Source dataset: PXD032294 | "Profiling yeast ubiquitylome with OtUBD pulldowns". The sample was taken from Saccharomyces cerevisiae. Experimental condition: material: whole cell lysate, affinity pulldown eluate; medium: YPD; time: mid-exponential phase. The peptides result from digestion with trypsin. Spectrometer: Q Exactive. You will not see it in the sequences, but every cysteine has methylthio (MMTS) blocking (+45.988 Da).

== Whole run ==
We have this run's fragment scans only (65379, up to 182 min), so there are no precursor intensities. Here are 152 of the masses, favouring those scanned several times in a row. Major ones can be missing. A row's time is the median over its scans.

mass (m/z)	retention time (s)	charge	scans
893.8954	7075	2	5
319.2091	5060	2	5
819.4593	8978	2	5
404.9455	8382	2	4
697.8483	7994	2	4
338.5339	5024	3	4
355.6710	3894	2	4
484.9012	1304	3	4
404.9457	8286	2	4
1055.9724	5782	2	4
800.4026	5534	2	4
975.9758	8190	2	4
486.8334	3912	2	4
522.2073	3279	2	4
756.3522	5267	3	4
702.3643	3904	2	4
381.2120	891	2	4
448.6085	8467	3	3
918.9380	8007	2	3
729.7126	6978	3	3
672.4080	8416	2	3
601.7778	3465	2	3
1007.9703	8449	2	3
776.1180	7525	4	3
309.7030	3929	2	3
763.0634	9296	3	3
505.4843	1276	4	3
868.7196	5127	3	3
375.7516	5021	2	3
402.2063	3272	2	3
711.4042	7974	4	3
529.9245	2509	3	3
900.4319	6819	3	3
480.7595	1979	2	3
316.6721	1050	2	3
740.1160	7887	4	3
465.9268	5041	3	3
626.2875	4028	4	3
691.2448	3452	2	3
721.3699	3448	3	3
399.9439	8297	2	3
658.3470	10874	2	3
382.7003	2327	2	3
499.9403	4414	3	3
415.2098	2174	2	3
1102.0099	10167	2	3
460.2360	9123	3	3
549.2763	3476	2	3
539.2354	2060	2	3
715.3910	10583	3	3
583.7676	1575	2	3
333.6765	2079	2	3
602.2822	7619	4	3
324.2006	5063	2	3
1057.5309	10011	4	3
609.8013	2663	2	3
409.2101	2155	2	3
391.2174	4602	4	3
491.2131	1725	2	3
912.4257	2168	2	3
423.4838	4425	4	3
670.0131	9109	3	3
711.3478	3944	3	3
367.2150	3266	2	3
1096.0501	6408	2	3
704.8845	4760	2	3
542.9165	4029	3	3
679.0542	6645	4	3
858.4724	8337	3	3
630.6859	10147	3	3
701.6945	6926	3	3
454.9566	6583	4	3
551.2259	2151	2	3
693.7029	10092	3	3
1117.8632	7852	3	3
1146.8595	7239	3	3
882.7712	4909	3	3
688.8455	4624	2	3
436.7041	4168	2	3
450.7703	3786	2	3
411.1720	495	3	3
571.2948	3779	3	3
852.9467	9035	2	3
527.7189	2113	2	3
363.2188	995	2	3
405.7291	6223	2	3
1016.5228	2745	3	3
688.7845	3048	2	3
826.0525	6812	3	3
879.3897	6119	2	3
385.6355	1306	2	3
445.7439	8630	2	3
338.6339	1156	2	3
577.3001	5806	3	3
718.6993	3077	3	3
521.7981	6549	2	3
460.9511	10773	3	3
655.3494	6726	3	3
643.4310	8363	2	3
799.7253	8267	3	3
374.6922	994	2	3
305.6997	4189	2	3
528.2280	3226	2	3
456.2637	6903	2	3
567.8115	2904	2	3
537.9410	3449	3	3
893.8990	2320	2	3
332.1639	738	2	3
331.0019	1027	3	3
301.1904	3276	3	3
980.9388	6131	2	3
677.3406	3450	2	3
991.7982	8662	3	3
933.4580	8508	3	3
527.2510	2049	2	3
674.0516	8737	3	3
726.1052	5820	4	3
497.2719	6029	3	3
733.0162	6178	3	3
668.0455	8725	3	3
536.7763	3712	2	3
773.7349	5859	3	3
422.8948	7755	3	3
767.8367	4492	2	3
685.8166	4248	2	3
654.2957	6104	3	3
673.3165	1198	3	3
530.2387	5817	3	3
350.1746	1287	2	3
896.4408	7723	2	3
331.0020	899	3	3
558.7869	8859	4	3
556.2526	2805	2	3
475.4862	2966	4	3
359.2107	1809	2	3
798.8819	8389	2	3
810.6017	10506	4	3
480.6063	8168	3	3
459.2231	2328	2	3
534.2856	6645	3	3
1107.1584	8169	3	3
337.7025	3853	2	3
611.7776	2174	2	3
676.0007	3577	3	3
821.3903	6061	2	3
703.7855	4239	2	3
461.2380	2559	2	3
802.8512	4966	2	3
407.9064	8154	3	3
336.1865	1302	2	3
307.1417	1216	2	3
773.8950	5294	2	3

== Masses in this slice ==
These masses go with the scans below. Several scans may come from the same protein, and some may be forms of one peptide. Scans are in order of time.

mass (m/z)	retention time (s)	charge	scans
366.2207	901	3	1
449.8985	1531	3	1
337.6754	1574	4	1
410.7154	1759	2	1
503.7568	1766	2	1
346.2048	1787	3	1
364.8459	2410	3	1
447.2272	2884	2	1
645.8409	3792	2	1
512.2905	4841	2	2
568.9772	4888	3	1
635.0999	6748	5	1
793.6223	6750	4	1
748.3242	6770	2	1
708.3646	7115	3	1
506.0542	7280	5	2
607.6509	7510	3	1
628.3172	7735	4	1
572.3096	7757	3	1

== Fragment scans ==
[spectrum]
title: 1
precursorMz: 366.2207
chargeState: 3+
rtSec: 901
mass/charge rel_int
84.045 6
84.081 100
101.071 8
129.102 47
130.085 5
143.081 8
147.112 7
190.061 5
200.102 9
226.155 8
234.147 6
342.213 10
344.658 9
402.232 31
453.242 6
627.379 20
Annotated peaks:
mz,ion
147.112,y1
234.147,y2
402.232,y4
627.379,y6
342.213,b4
129.102,y1-H2O
130.085,y1-NH3
453.242,b5-NH3
84.045,imm Q-NH3
84.081,imm K-NH3
101.071,imm Q
Shortlist: {"KAAAQPKPASK": "99%"}

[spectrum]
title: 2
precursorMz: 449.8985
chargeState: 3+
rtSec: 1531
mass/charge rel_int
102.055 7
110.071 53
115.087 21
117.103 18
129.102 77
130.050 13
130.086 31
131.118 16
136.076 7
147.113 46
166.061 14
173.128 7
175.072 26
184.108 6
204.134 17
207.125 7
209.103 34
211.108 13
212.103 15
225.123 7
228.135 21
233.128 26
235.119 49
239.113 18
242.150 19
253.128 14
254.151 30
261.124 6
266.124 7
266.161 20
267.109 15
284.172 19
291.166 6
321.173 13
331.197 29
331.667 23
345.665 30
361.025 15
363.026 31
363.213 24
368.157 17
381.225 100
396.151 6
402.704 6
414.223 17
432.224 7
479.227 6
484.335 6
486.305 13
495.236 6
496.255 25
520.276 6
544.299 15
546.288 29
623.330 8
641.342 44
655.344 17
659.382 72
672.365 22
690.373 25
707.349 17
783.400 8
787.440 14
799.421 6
Annotated peaks:
mz,ion
147.113,y1
284.172,y2
381.225,y3
641.342,y5
321.173,y5++
184.108,b3++
496.255,b4
707.349,b6
402.704,b7++
129.102,y1-H2O
130.086,y1-NH3
266.161,y2-H2O
363.213,y3-H2O
479.227,b4-NH3
345.665,b6-NH3++
368.157,int(THE)
495.236,int(PYPH)
102.055,imm E
110.071,imm H
136.076,imm Y
Shortlist: {"KTHEPNPYPHK": "99%"}

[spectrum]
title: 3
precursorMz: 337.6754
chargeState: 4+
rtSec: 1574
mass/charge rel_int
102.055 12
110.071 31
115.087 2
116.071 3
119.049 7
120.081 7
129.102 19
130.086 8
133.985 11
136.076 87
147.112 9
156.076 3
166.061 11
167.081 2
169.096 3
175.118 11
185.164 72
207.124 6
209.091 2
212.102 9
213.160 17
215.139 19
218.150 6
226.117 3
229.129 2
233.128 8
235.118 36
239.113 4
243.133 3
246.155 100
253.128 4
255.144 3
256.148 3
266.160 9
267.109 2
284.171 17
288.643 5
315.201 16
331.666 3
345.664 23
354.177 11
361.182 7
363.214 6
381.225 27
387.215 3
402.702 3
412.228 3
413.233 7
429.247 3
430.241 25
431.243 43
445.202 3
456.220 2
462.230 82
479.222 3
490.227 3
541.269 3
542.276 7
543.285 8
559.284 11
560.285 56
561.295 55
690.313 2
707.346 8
The same neutral mass as scan 2, at another charge. Shared peaks include scan 2's b6, b7++, y1, y2 and y3.
Annotated peaks:
mz,ion
147.112,y1
284.171,y2
381.225,y3
707.346,b6
354.177,b6++
402.702,b7++
129.102,y1-H2O
130.086,y1-NH3
266.160,y2-H2O
363.214,y3-H2O
479.222,b4-NH3
288.643,b5-NH3++
690.313,b6-NH3
345.664,b6-NH3++
102.055,imm E
110.071,imm H
136.076,imm Y
Shortlist: {"KTHEPNPYPHK": "99%"}

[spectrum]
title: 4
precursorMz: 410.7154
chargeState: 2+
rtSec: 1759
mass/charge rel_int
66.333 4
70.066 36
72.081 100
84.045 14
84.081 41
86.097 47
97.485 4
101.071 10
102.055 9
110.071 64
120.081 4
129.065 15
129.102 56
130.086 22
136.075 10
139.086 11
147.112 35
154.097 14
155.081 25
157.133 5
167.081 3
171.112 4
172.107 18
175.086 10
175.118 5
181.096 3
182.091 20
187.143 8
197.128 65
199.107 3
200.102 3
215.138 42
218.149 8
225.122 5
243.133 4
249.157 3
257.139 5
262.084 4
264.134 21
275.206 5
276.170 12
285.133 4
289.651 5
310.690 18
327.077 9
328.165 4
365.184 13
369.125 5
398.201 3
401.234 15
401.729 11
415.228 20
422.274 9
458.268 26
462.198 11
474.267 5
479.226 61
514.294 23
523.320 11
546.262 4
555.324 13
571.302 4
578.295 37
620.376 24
Annotated peaks:
mz,ion
147.112,y1
218.149,y2
365.184,y3
479.226,y4
578.295,y5
289.651,y5++
243.133,b2
129.102,y1-H2O
130.086,y1-NH3
415.228,y4-CH4SO
462.198,y4-NH3
514.294,y5-CH4SO
225.122,b2-H2O
102.055,a1
215.138,a2
72.081,imm V
84.045,imm E-H2O
84.081,imm K-NH3
86.097,imm L/I
Shortlist: {"EIVNM[+15.9949]AK": "99%"}

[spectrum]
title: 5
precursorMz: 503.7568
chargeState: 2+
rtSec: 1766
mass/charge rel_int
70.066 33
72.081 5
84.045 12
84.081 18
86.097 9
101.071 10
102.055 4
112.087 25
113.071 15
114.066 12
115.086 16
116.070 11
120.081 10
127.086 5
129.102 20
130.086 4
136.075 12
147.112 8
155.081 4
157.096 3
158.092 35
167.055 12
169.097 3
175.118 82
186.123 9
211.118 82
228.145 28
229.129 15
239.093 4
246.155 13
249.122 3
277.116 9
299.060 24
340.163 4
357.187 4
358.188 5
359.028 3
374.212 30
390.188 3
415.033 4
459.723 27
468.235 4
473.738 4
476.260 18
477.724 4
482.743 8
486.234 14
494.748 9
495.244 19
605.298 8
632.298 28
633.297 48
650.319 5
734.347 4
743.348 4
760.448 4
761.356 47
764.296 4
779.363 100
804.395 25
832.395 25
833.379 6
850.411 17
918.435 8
Annotated peaks:
mz,ion
175.118,y1
246.155,y2
374.212,y3
632.298,y5
779.363,y6
390.188,y6++
468.235,y7++
228.145,b2
633.297,b5
761.356,b6
832.395,b7
158.092,y1-NH3
229.129,y2-NH3
357.187,y3-NH3
486.234,y4-NH3
918.435,y7-NH3
459.723,y7-NH3++
211.118,b2-NH3
358.188,b3-NH3
743.348,b6-H2O
605.298,a5
804.395,a7
494.748,parent-H2O++
495.244,parent-NH3++
249.122,int(FE-CO)
277.116,int(FE)
84.045,imm E-H2O
101.071,imm Q
102.055,imm E
112.087,imm R-NH3
120.081,imm F
Shortlist: {"ARFEEQAR": "99%"}

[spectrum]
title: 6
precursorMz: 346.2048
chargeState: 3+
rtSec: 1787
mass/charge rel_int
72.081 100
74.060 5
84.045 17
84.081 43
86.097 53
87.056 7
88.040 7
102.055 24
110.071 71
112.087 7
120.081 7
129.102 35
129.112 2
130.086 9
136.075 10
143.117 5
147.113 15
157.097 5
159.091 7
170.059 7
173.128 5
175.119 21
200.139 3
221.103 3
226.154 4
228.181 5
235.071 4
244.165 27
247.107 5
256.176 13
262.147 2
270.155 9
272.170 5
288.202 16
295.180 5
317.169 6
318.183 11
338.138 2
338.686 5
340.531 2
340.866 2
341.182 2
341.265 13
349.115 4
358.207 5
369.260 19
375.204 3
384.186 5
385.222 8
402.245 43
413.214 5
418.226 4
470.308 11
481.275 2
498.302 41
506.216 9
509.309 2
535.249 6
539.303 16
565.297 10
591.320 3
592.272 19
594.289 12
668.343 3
Annotated peaks:
mz,ion
175.119,y1
288.202,y2
402.245,y3
539.303,y4
270.155,y4++
668.343,y5
256.176,b2
369.260,b3
498.302,b4
318.183,b5++
375.204,b6++
385.222,y3-NH3
120.081,b2-NH3++
481.275,b4-NH3
129.112,a1
228.181,a2
341.265,a3
470.308,a4
340.531,parent-NH3+++
72.081,imm V
84.045,imm E-H2O
86.097,imm L/I
87.056,imm N
102.055,imm E
110.071,imm H
112.087,imm R-NH3
340.866,parent-NH3+++ iso1
Shortlist: {"RVIEHNLR": "99%"}

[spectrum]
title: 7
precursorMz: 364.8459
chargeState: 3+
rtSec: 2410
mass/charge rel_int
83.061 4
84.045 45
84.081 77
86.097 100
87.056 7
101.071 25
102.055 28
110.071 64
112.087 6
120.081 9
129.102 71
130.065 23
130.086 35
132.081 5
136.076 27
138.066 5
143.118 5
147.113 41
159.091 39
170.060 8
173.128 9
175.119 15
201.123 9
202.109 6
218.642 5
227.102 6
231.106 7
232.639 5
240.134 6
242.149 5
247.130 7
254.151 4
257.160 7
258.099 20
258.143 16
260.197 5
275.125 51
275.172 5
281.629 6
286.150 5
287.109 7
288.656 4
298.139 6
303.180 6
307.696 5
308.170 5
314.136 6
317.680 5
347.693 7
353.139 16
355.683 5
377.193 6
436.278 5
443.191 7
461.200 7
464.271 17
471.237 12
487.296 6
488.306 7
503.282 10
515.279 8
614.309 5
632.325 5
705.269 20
Annotated peaks:
mz,ion
147.113,y1
275.172,y2
503.282,y4
632.325,y5
275.125,b2
138.066,b2++
461.200,b3
231.106,b3++
705.269,b5
353.139,b5++
129.102,y1-H2O
130.086,y1-NH3
257.160,y2-H2O
258.143,y2-NH3
614.309,y5-H2O
443.191,b3-H2O
247.130,a2
242.149,int(LQ)
84.045,imm E-H2O
84.081,imm K-NH3
86.097,imm L/I
101.071,imm Q
102.055,imm E
110.071,imm H
159.091,imm W
Shortlist: {"HHWEDLQK": "99%"}

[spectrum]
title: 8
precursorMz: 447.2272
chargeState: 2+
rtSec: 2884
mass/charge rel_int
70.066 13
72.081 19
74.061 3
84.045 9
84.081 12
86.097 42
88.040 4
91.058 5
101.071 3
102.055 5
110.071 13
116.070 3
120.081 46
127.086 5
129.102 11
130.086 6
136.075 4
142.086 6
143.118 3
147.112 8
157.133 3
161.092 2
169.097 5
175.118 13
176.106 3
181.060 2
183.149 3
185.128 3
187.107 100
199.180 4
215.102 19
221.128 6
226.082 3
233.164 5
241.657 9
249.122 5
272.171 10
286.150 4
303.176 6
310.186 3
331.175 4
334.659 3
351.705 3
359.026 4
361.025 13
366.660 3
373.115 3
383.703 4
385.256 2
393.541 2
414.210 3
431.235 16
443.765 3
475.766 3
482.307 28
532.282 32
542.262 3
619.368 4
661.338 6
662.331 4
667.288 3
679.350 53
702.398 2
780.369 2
Annotated peaks:
mz,ion
175.118,y1
303.176,y2
431.235,y3
532.282,y4
679.350,y5
215.102,b2
286.150,y2-NH3
414.210,y3-NH3
661.338,y5-H2O
331.175,y5-H2O++
88.040,a1
187.107,a2
221.128,int(FT-CO)
249.122,int(FT)
72.081,imm V
74.061,imm T
84.045,imm Q-NH3
101.071,imm Q
120.081,imm F
Shortlist: {"DVFTQQR": "99%"}

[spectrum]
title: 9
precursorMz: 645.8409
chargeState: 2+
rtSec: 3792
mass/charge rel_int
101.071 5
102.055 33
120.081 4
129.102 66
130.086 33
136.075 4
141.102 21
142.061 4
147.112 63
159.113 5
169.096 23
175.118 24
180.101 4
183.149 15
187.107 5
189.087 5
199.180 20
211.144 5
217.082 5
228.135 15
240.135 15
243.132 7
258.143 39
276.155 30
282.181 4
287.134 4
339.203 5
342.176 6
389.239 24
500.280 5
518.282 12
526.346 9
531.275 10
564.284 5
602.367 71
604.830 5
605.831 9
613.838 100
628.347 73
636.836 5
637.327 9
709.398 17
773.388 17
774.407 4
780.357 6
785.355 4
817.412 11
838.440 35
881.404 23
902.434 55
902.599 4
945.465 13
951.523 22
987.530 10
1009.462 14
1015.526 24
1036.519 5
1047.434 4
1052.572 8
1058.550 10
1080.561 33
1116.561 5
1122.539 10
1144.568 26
Annotated peaks:
mz,ion
147.112,y1
276.155,y2
389.239,y3
518.282,y4
531.275,b4
773.388,b6
902.434,b7
1015.526,b8
1144.568,b9
129.102,y1-H2O
130.086,y1-NH3
258.143,y2-H2O
1116.561,y9-H2O
709.398,b6-CH4SO
838.440,b7-CH4SO
951.523,b8-CH4SO
1080.561,b9-CH4SO
987.530,a8
613.838,parent-CH4SO++
636.836,parent-H2O++
637.327,parent-NH3++
102.055,imm E
Shortlist: {"RINM[+15.9949]IEELEK": "99%"}

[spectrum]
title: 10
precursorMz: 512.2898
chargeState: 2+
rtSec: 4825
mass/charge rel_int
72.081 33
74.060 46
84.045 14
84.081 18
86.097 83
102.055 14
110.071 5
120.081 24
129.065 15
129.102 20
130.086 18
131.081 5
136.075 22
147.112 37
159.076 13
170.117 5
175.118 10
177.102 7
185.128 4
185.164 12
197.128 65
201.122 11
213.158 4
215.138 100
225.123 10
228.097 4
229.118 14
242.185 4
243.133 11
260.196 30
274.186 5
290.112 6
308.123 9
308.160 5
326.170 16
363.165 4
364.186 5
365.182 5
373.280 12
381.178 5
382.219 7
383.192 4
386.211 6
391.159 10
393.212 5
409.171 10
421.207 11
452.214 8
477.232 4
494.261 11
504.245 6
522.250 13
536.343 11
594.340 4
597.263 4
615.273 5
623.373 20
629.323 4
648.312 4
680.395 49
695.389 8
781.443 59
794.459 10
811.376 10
Annotated peaks:
mz,ion
147.112,y1
260.196,y2
373.280,y3
536.343,y4
623.373,y5
680.395,y6
781.443,y7
243.133,b2
129.102,y1-H2O
130.086,y1-NH3
242.185,y2-H2O
382.219,y7-H2O++
225.123,b2-H2O
326.170,b3-H2O
383.192,b4-H2O
102.055,a1
215.138,a2
131.081,int(TG-CO)
159.076,int(TG)
290.112,int(GSY-H2O)
308.123,int(GSY)
364.186,int(SYI)
409.171,int(TGSY)
421.207,int(GSYI)
74.060,imm T
84.045,imm E-H2O
84.081,imm K-NH3
86.097,imm L/I
136.075,imm Y
Shortlist: {"EITGSYIIK": "99%"}

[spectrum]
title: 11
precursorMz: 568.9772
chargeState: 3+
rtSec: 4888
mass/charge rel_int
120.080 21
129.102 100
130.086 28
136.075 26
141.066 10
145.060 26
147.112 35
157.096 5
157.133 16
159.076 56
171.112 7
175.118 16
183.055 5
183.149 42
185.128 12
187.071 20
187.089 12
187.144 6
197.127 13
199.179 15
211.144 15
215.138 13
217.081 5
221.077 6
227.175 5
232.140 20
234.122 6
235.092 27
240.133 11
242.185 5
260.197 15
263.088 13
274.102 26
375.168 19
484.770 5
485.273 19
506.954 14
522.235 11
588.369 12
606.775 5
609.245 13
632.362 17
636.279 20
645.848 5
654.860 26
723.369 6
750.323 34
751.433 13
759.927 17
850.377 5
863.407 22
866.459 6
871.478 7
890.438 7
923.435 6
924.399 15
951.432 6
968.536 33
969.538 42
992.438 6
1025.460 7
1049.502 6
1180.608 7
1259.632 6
Annotated peaks:
mz,ion
147.112,y1
260.197,y2
187.144,y3++
588.369,y5
751.433,y6
866.459,y7
1180.608,y10
654.860,y11++
759.927,y13++
506.954,y13+++
187.071,b2
723.369,b13++
129.102,y1-H2O
130.086,y1-NH3
242.185,y2-H2O
645.848,y11-H2O++
159.076,a2
136.075,imm Y
Shortlist: {"DAPIKADKDYSQILK": "99%"}

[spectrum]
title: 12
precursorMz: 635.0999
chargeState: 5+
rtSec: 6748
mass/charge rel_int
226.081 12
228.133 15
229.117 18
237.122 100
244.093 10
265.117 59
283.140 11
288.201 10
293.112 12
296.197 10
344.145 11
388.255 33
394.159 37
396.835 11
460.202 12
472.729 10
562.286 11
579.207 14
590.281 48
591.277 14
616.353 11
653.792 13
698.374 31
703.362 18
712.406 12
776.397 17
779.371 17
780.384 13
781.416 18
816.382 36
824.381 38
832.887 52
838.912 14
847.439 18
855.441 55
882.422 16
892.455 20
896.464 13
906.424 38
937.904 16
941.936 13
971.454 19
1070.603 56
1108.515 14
Annotated peaks:
mz,ion
388.255,y3
971.454,y7
1108.515,y8
832.887,y14++
906.424,y15++
941.936,y16++
265.117,b2
394.159,b3
590.281,b5
703.362,b6
816.382,y6-H2O
824.381,y14-NH3++
237.122,a2
562.286,a5
226.081,int(NE-H2O)
228.133,int(LN)
229.117,int(DL)
244.093,int(NE)
293.112,int(YE)
344.145,int(DDL)
Shortlist: {"TYEPVLNEDDLAFGGEANKHHW[+15.9949]EDLQK": "40%", "another sequence or form": "60%"}

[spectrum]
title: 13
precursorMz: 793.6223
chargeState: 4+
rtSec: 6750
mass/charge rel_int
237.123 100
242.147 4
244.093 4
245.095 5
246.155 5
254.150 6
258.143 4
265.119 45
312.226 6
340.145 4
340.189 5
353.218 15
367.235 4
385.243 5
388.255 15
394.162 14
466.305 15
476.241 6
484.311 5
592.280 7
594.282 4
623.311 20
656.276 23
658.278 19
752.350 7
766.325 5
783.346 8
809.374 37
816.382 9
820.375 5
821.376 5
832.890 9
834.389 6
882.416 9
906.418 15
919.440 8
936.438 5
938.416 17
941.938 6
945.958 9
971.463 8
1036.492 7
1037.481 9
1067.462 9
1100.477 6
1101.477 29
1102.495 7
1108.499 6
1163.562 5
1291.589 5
Annotated peaks:
mz,ion
388.255,y3
834.389,y6
971.463,y7
1108.499,y8
832.890,y14++
906.418,y15++
941.938,y16++
1291.589,y22++
265.119,b2
394.162,b3
258.143,y2-NH3
816.382,y6-H2O
237.123,a2
242.147,int(LQ)
244.093,int(NE)
Shortlist: {"TYEPVLNEDDLAFGGEANKHHW[+15.9949]EDLQK": "40%", "another sequence or form": "60%"}

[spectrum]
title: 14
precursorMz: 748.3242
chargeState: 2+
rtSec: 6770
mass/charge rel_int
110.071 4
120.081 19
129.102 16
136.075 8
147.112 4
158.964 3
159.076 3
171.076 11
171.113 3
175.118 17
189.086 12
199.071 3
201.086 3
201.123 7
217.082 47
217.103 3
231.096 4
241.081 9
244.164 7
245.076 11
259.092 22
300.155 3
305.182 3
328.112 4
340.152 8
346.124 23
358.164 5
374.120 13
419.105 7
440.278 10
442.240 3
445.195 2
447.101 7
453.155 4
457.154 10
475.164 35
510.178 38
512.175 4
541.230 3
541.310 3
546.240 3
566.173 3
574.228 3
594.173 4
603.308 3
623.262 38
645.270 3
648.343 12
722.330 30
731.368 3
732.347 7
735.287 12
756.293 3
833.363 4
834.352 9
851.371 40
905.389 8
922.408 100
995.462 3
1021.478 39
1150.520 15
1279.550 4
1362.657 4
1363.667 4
Annotated peaks:
mz,ion
175.118,y1
453.155,y3
510.178,y4
623.262,y5
722.330,y6
851.371,y7
922.408,y8
1021.478,y9
1150.520,y10
1279.550,y11
217.082,b2
346.124,b3
475.164,b4
574.228,b5
645.270,b6
833.363,y7-H2O
834.352,y7-NH3
905.389,y8-NH3
199.071,b2-H2O
328.112,b3-H2O
457.154,b4-H2O
756.293,b7-H2O
189.086,a2
546.240,a5
171.113,int(VA)
201.086,int(AE)
231.096,int(EE-CO)
241.081,int(EE-H2O)
245.076,int(DE)
259.092,int(EE)
300.155,int(EVA)
374.120,int(DEE)
Shortlist: {"TDEEVAEVIGCER": "99%"}

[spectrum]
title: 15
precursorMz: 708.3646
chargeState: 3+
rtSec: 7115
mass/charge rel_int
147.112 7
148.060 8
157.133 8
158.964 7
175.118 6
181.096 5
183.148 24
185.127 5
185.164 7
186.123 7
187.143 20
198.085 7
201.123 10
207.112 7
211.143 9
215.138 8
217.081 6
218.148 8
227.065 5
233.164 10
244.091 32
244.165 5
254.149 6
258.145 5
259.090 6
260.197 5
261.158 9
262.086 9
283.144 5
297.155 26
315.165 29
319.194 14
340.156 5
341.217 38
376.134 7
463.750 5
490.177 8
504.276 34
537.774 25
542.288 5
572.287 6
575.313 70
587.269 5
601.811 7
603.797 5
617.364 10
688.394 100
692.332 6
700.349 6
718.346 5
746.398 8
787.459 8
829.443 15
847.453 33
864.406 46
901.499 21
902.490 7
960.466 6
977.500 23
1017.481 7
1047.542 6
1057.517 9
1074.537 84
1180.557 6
Annotated peaks:
mz,ion
147.112,y1
218.148,y2
319.194,y3
504.276,y6
575.313,y7
688.394,y8
787.459,y9
901.499,y10
617.364,b5
746.398,b6
847.453,b7
718.346,b12++
201.123,y2-NH3
186.123,b3-H2O++
829.443,b7-H2O
463.750,b8-H2O++
1057.517,b9-H2O
341.217,int(VIAG)
376.134,int(PMM[+15.9949])
490.177,int(PMM[+15.9949]N)
Shortlist: {"KFIEVETPMM[+15.9949]NVIAGGATAK": "60%", "KFIEVETPM[+15.9949]MNVIAGGATAK": "35%"}

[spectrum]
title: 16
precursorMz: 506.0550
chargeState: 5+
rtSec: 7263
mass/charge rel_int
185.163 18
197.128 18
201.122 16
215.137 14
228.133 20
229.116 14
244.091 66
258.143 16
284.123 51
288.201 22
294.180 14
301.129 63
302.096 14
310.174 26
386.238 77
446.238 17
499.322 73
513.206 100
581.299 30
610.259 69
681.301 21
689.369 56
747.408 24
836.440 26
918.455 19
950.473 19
Annotated peaks:
mz,ion
446.238,y3
689.369,y5
836.440,y6
950.473,y7
301.129,b2
513.206,b4
610.259,b5
681.301,b6
228.133,int(LN)
258.143,int(KE)
284.123,int(DPA)
Shortlist: {"YHPDPADPAKELELNFSRPW[+15.9949]K": "40%", "another sequence or form": "60%"}

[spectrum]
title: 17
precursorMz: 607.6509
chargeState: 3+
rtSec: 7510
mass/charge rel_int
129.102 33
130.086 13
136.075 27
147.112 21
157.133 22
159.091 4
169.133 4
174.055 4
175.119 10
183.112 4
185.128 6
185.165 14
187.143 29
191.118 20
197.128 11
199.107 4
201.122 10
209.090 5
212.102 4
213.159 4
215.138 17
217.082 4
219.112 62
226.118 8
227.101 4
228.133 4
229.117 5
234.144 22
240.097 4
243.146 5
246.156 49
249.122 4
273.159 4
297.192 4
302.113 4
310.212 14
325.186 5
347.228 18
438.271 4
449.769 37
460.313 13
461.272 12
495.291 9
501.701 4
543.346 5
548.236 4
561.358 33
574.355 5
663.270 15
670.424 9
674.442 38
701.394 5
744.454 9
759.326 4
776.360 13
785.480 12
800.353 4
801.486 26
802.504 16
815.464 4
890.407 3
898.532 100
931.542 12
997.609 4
Annotated peaks:
mz,ion
147.112,y1
234.144,y2
347.228,y3
460.313,y4
561.358,y5
674.442,y6
802.504,y7
931.542,y8
243.146,b2
663.270,b5
776.360,b6
129.102,y1-H2O
130.086,y1-NH3
543.346,y5-H2O
785.480,y7-NH3
226.118,b2-NH3
759.326,b6-NH3
159.091,imm W
Shortlist: {"NKW[+3.9949]DDLNEQLTLLSK": "85%", "another sequence or form": "15%"}

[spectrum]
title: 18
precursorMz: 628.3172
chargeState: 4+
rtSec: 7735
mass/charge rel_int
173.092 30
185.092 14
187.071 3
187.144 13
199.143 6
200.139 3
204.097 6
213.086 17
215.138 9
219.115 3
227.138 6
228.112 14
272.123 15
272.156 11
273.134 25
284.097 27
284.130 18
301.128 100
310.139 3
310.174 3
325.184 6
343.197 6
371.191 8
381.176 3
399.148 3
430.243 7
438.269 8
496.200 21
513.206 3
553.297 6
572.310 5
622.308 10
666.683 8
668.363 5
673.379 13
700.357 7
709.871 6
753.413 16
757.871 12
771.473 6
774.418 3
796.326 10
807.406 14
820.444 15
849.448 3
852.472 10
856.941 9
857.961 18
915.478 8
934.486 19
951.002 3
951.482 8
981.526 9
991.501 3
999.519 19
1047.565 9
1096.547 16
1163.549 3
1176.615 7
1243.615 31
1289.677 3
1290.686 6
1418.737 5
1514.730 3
Annotated peaks:
mz,ion
430.243,y3
673.379,y5
820.444,y6
934.486,y7
1047.565,y8
1176.615,y9
1289.677,y10
1418.737,y11
709.871,y11++
857.961,y14++
572.310,y14+++
915.478,y15++
951.002,y16++
999.519,y17++
666.683,y17+++
301.128,b2
513.206,b4
796.326,b7
849.448,y14-NH3++
1096.547,y19-H2O++
273.134,a2
185.092,int(PD-CO)
187.071,int(AD)
200.139,int(AK)
213.086,int(PD)
310.139,int(PDP)
381.176,int(PDPA)
399.148,int(DPAD)
496.200,int(PDPAD)
668.363,int(PAKELE)
Shortlist: {"YHPDPADPAKELELNFSRPWK": "99%"}

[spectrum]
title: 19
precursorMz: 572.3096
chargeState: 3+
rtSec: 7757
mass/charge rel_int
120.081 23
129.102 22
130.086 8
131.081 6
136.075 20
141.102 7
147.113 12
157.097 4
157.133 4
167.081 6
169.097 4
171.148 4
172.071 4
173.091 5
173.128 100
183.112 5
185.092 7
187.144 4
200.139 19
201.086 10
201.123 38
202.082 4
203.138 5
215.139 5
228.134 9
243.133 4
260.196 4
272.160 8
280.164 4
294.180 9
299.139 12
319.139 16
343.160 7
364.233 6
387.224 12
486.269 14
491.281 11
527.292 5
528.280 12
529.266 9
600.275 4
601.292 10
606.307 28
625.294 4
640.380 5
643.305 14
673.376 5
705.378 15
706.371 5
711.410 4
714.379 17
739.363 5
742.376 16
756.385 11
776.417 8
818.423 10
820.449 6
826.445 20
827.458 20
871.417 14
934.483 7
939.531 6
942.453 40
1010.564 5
Against scan 18, the neutral mass is about 795.33 Da lighter. The peaks in common include that scan's y5, y6 and y7.
Annotated peaks:
mz,ion
147.113,y1
673.376,y5
820.449,y6
934.483,y7
169.097,b2
129.102,y1-H2O
130.086,y1-NH3
280.164,b3-NH3
141.102,a2
120.081,imm F
Shortlist: {"PAKELELNFSRPWK": "75%", "another sequence or form": "25%"}

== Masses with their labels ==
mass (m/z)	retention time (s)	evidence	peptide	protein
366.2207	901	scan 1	KAAAQPKPASK	KRS1
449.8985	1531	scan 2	KTHEPNPYPHK	KRS1
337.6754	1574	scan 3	KTHEPNPYPHK	KRS1
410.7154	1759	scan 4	EIVNM[+15.9949]AK	ADE4
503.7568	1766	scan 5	ARFEEQAR	KRS1
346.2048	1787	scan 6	RVIEHNLR	RPN5
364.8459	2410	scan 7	HHWEDLQK	RPN5
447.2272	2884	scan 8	DVFTQQR	ADE4
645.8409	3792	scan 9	RINM[+15.9949]IEELEK	KRS1
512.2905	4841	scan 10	EITGSYIIK	KRS1
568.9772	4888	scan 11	DAPIKADKDYSQILK	RPN5
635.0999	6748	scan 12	TYEPVLNEDDLAFGGEANKHHW[+15.9949]EDLQK (only a guess)	RPN5, if the peptide is right
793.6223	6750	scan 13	TYEPVLNEDDLAFGGEANKHHW[+15.9949]EDLQK (only a guess)	RPN5, if the peptide is right
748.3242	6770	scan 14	TDEEVAEVIGCER	ADE4
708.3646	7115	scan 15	KFIEVETPMM[+15.9949]NVIAGGATAK (site uncertain)	KRS1
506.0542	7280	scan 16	YHPDPADPAKELELNFSRPW[+15.9949]K (only a guess)	KRS1, if the peptide is right
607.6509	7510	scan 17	NKW[+3.9949]DDLNEQLTLLSK	RPN5
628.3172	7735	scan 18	YHPDPADPAKELELNFSRPWK	KRS1
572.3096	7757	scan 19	PAKELELNFSRPWK (uncertain)	KRS1, if the peptide is right

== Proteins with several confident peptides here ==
- Scans 1, 2, 3, 5, 9, 10, 15 and 18: 7 peptides of Lysine--tRNA ligase, cytoplasmic (KRS1, P15180). These scans cover residues 49-59, 86-96, 265-284, 367-406 and 513-520 of its 591 residues. Scans 16 and 19 may belong here too.
- Scans 4, 8 and 14: 3 peptides of Amidophosphoribosyltransferase (ADE4, P04046). These scans cover residues 57-63, 384-390 and 428-440 of its 510 residues.
- Scans 6, 7, 11 and 17: 4 peptides of 26S proteasome regulatory subunit RPN5 (RPN5, Q12250). These scans cover residues 4-18, 70-84 and 336-351 of its 445 residues. Scans 12 and 13 may belong here too.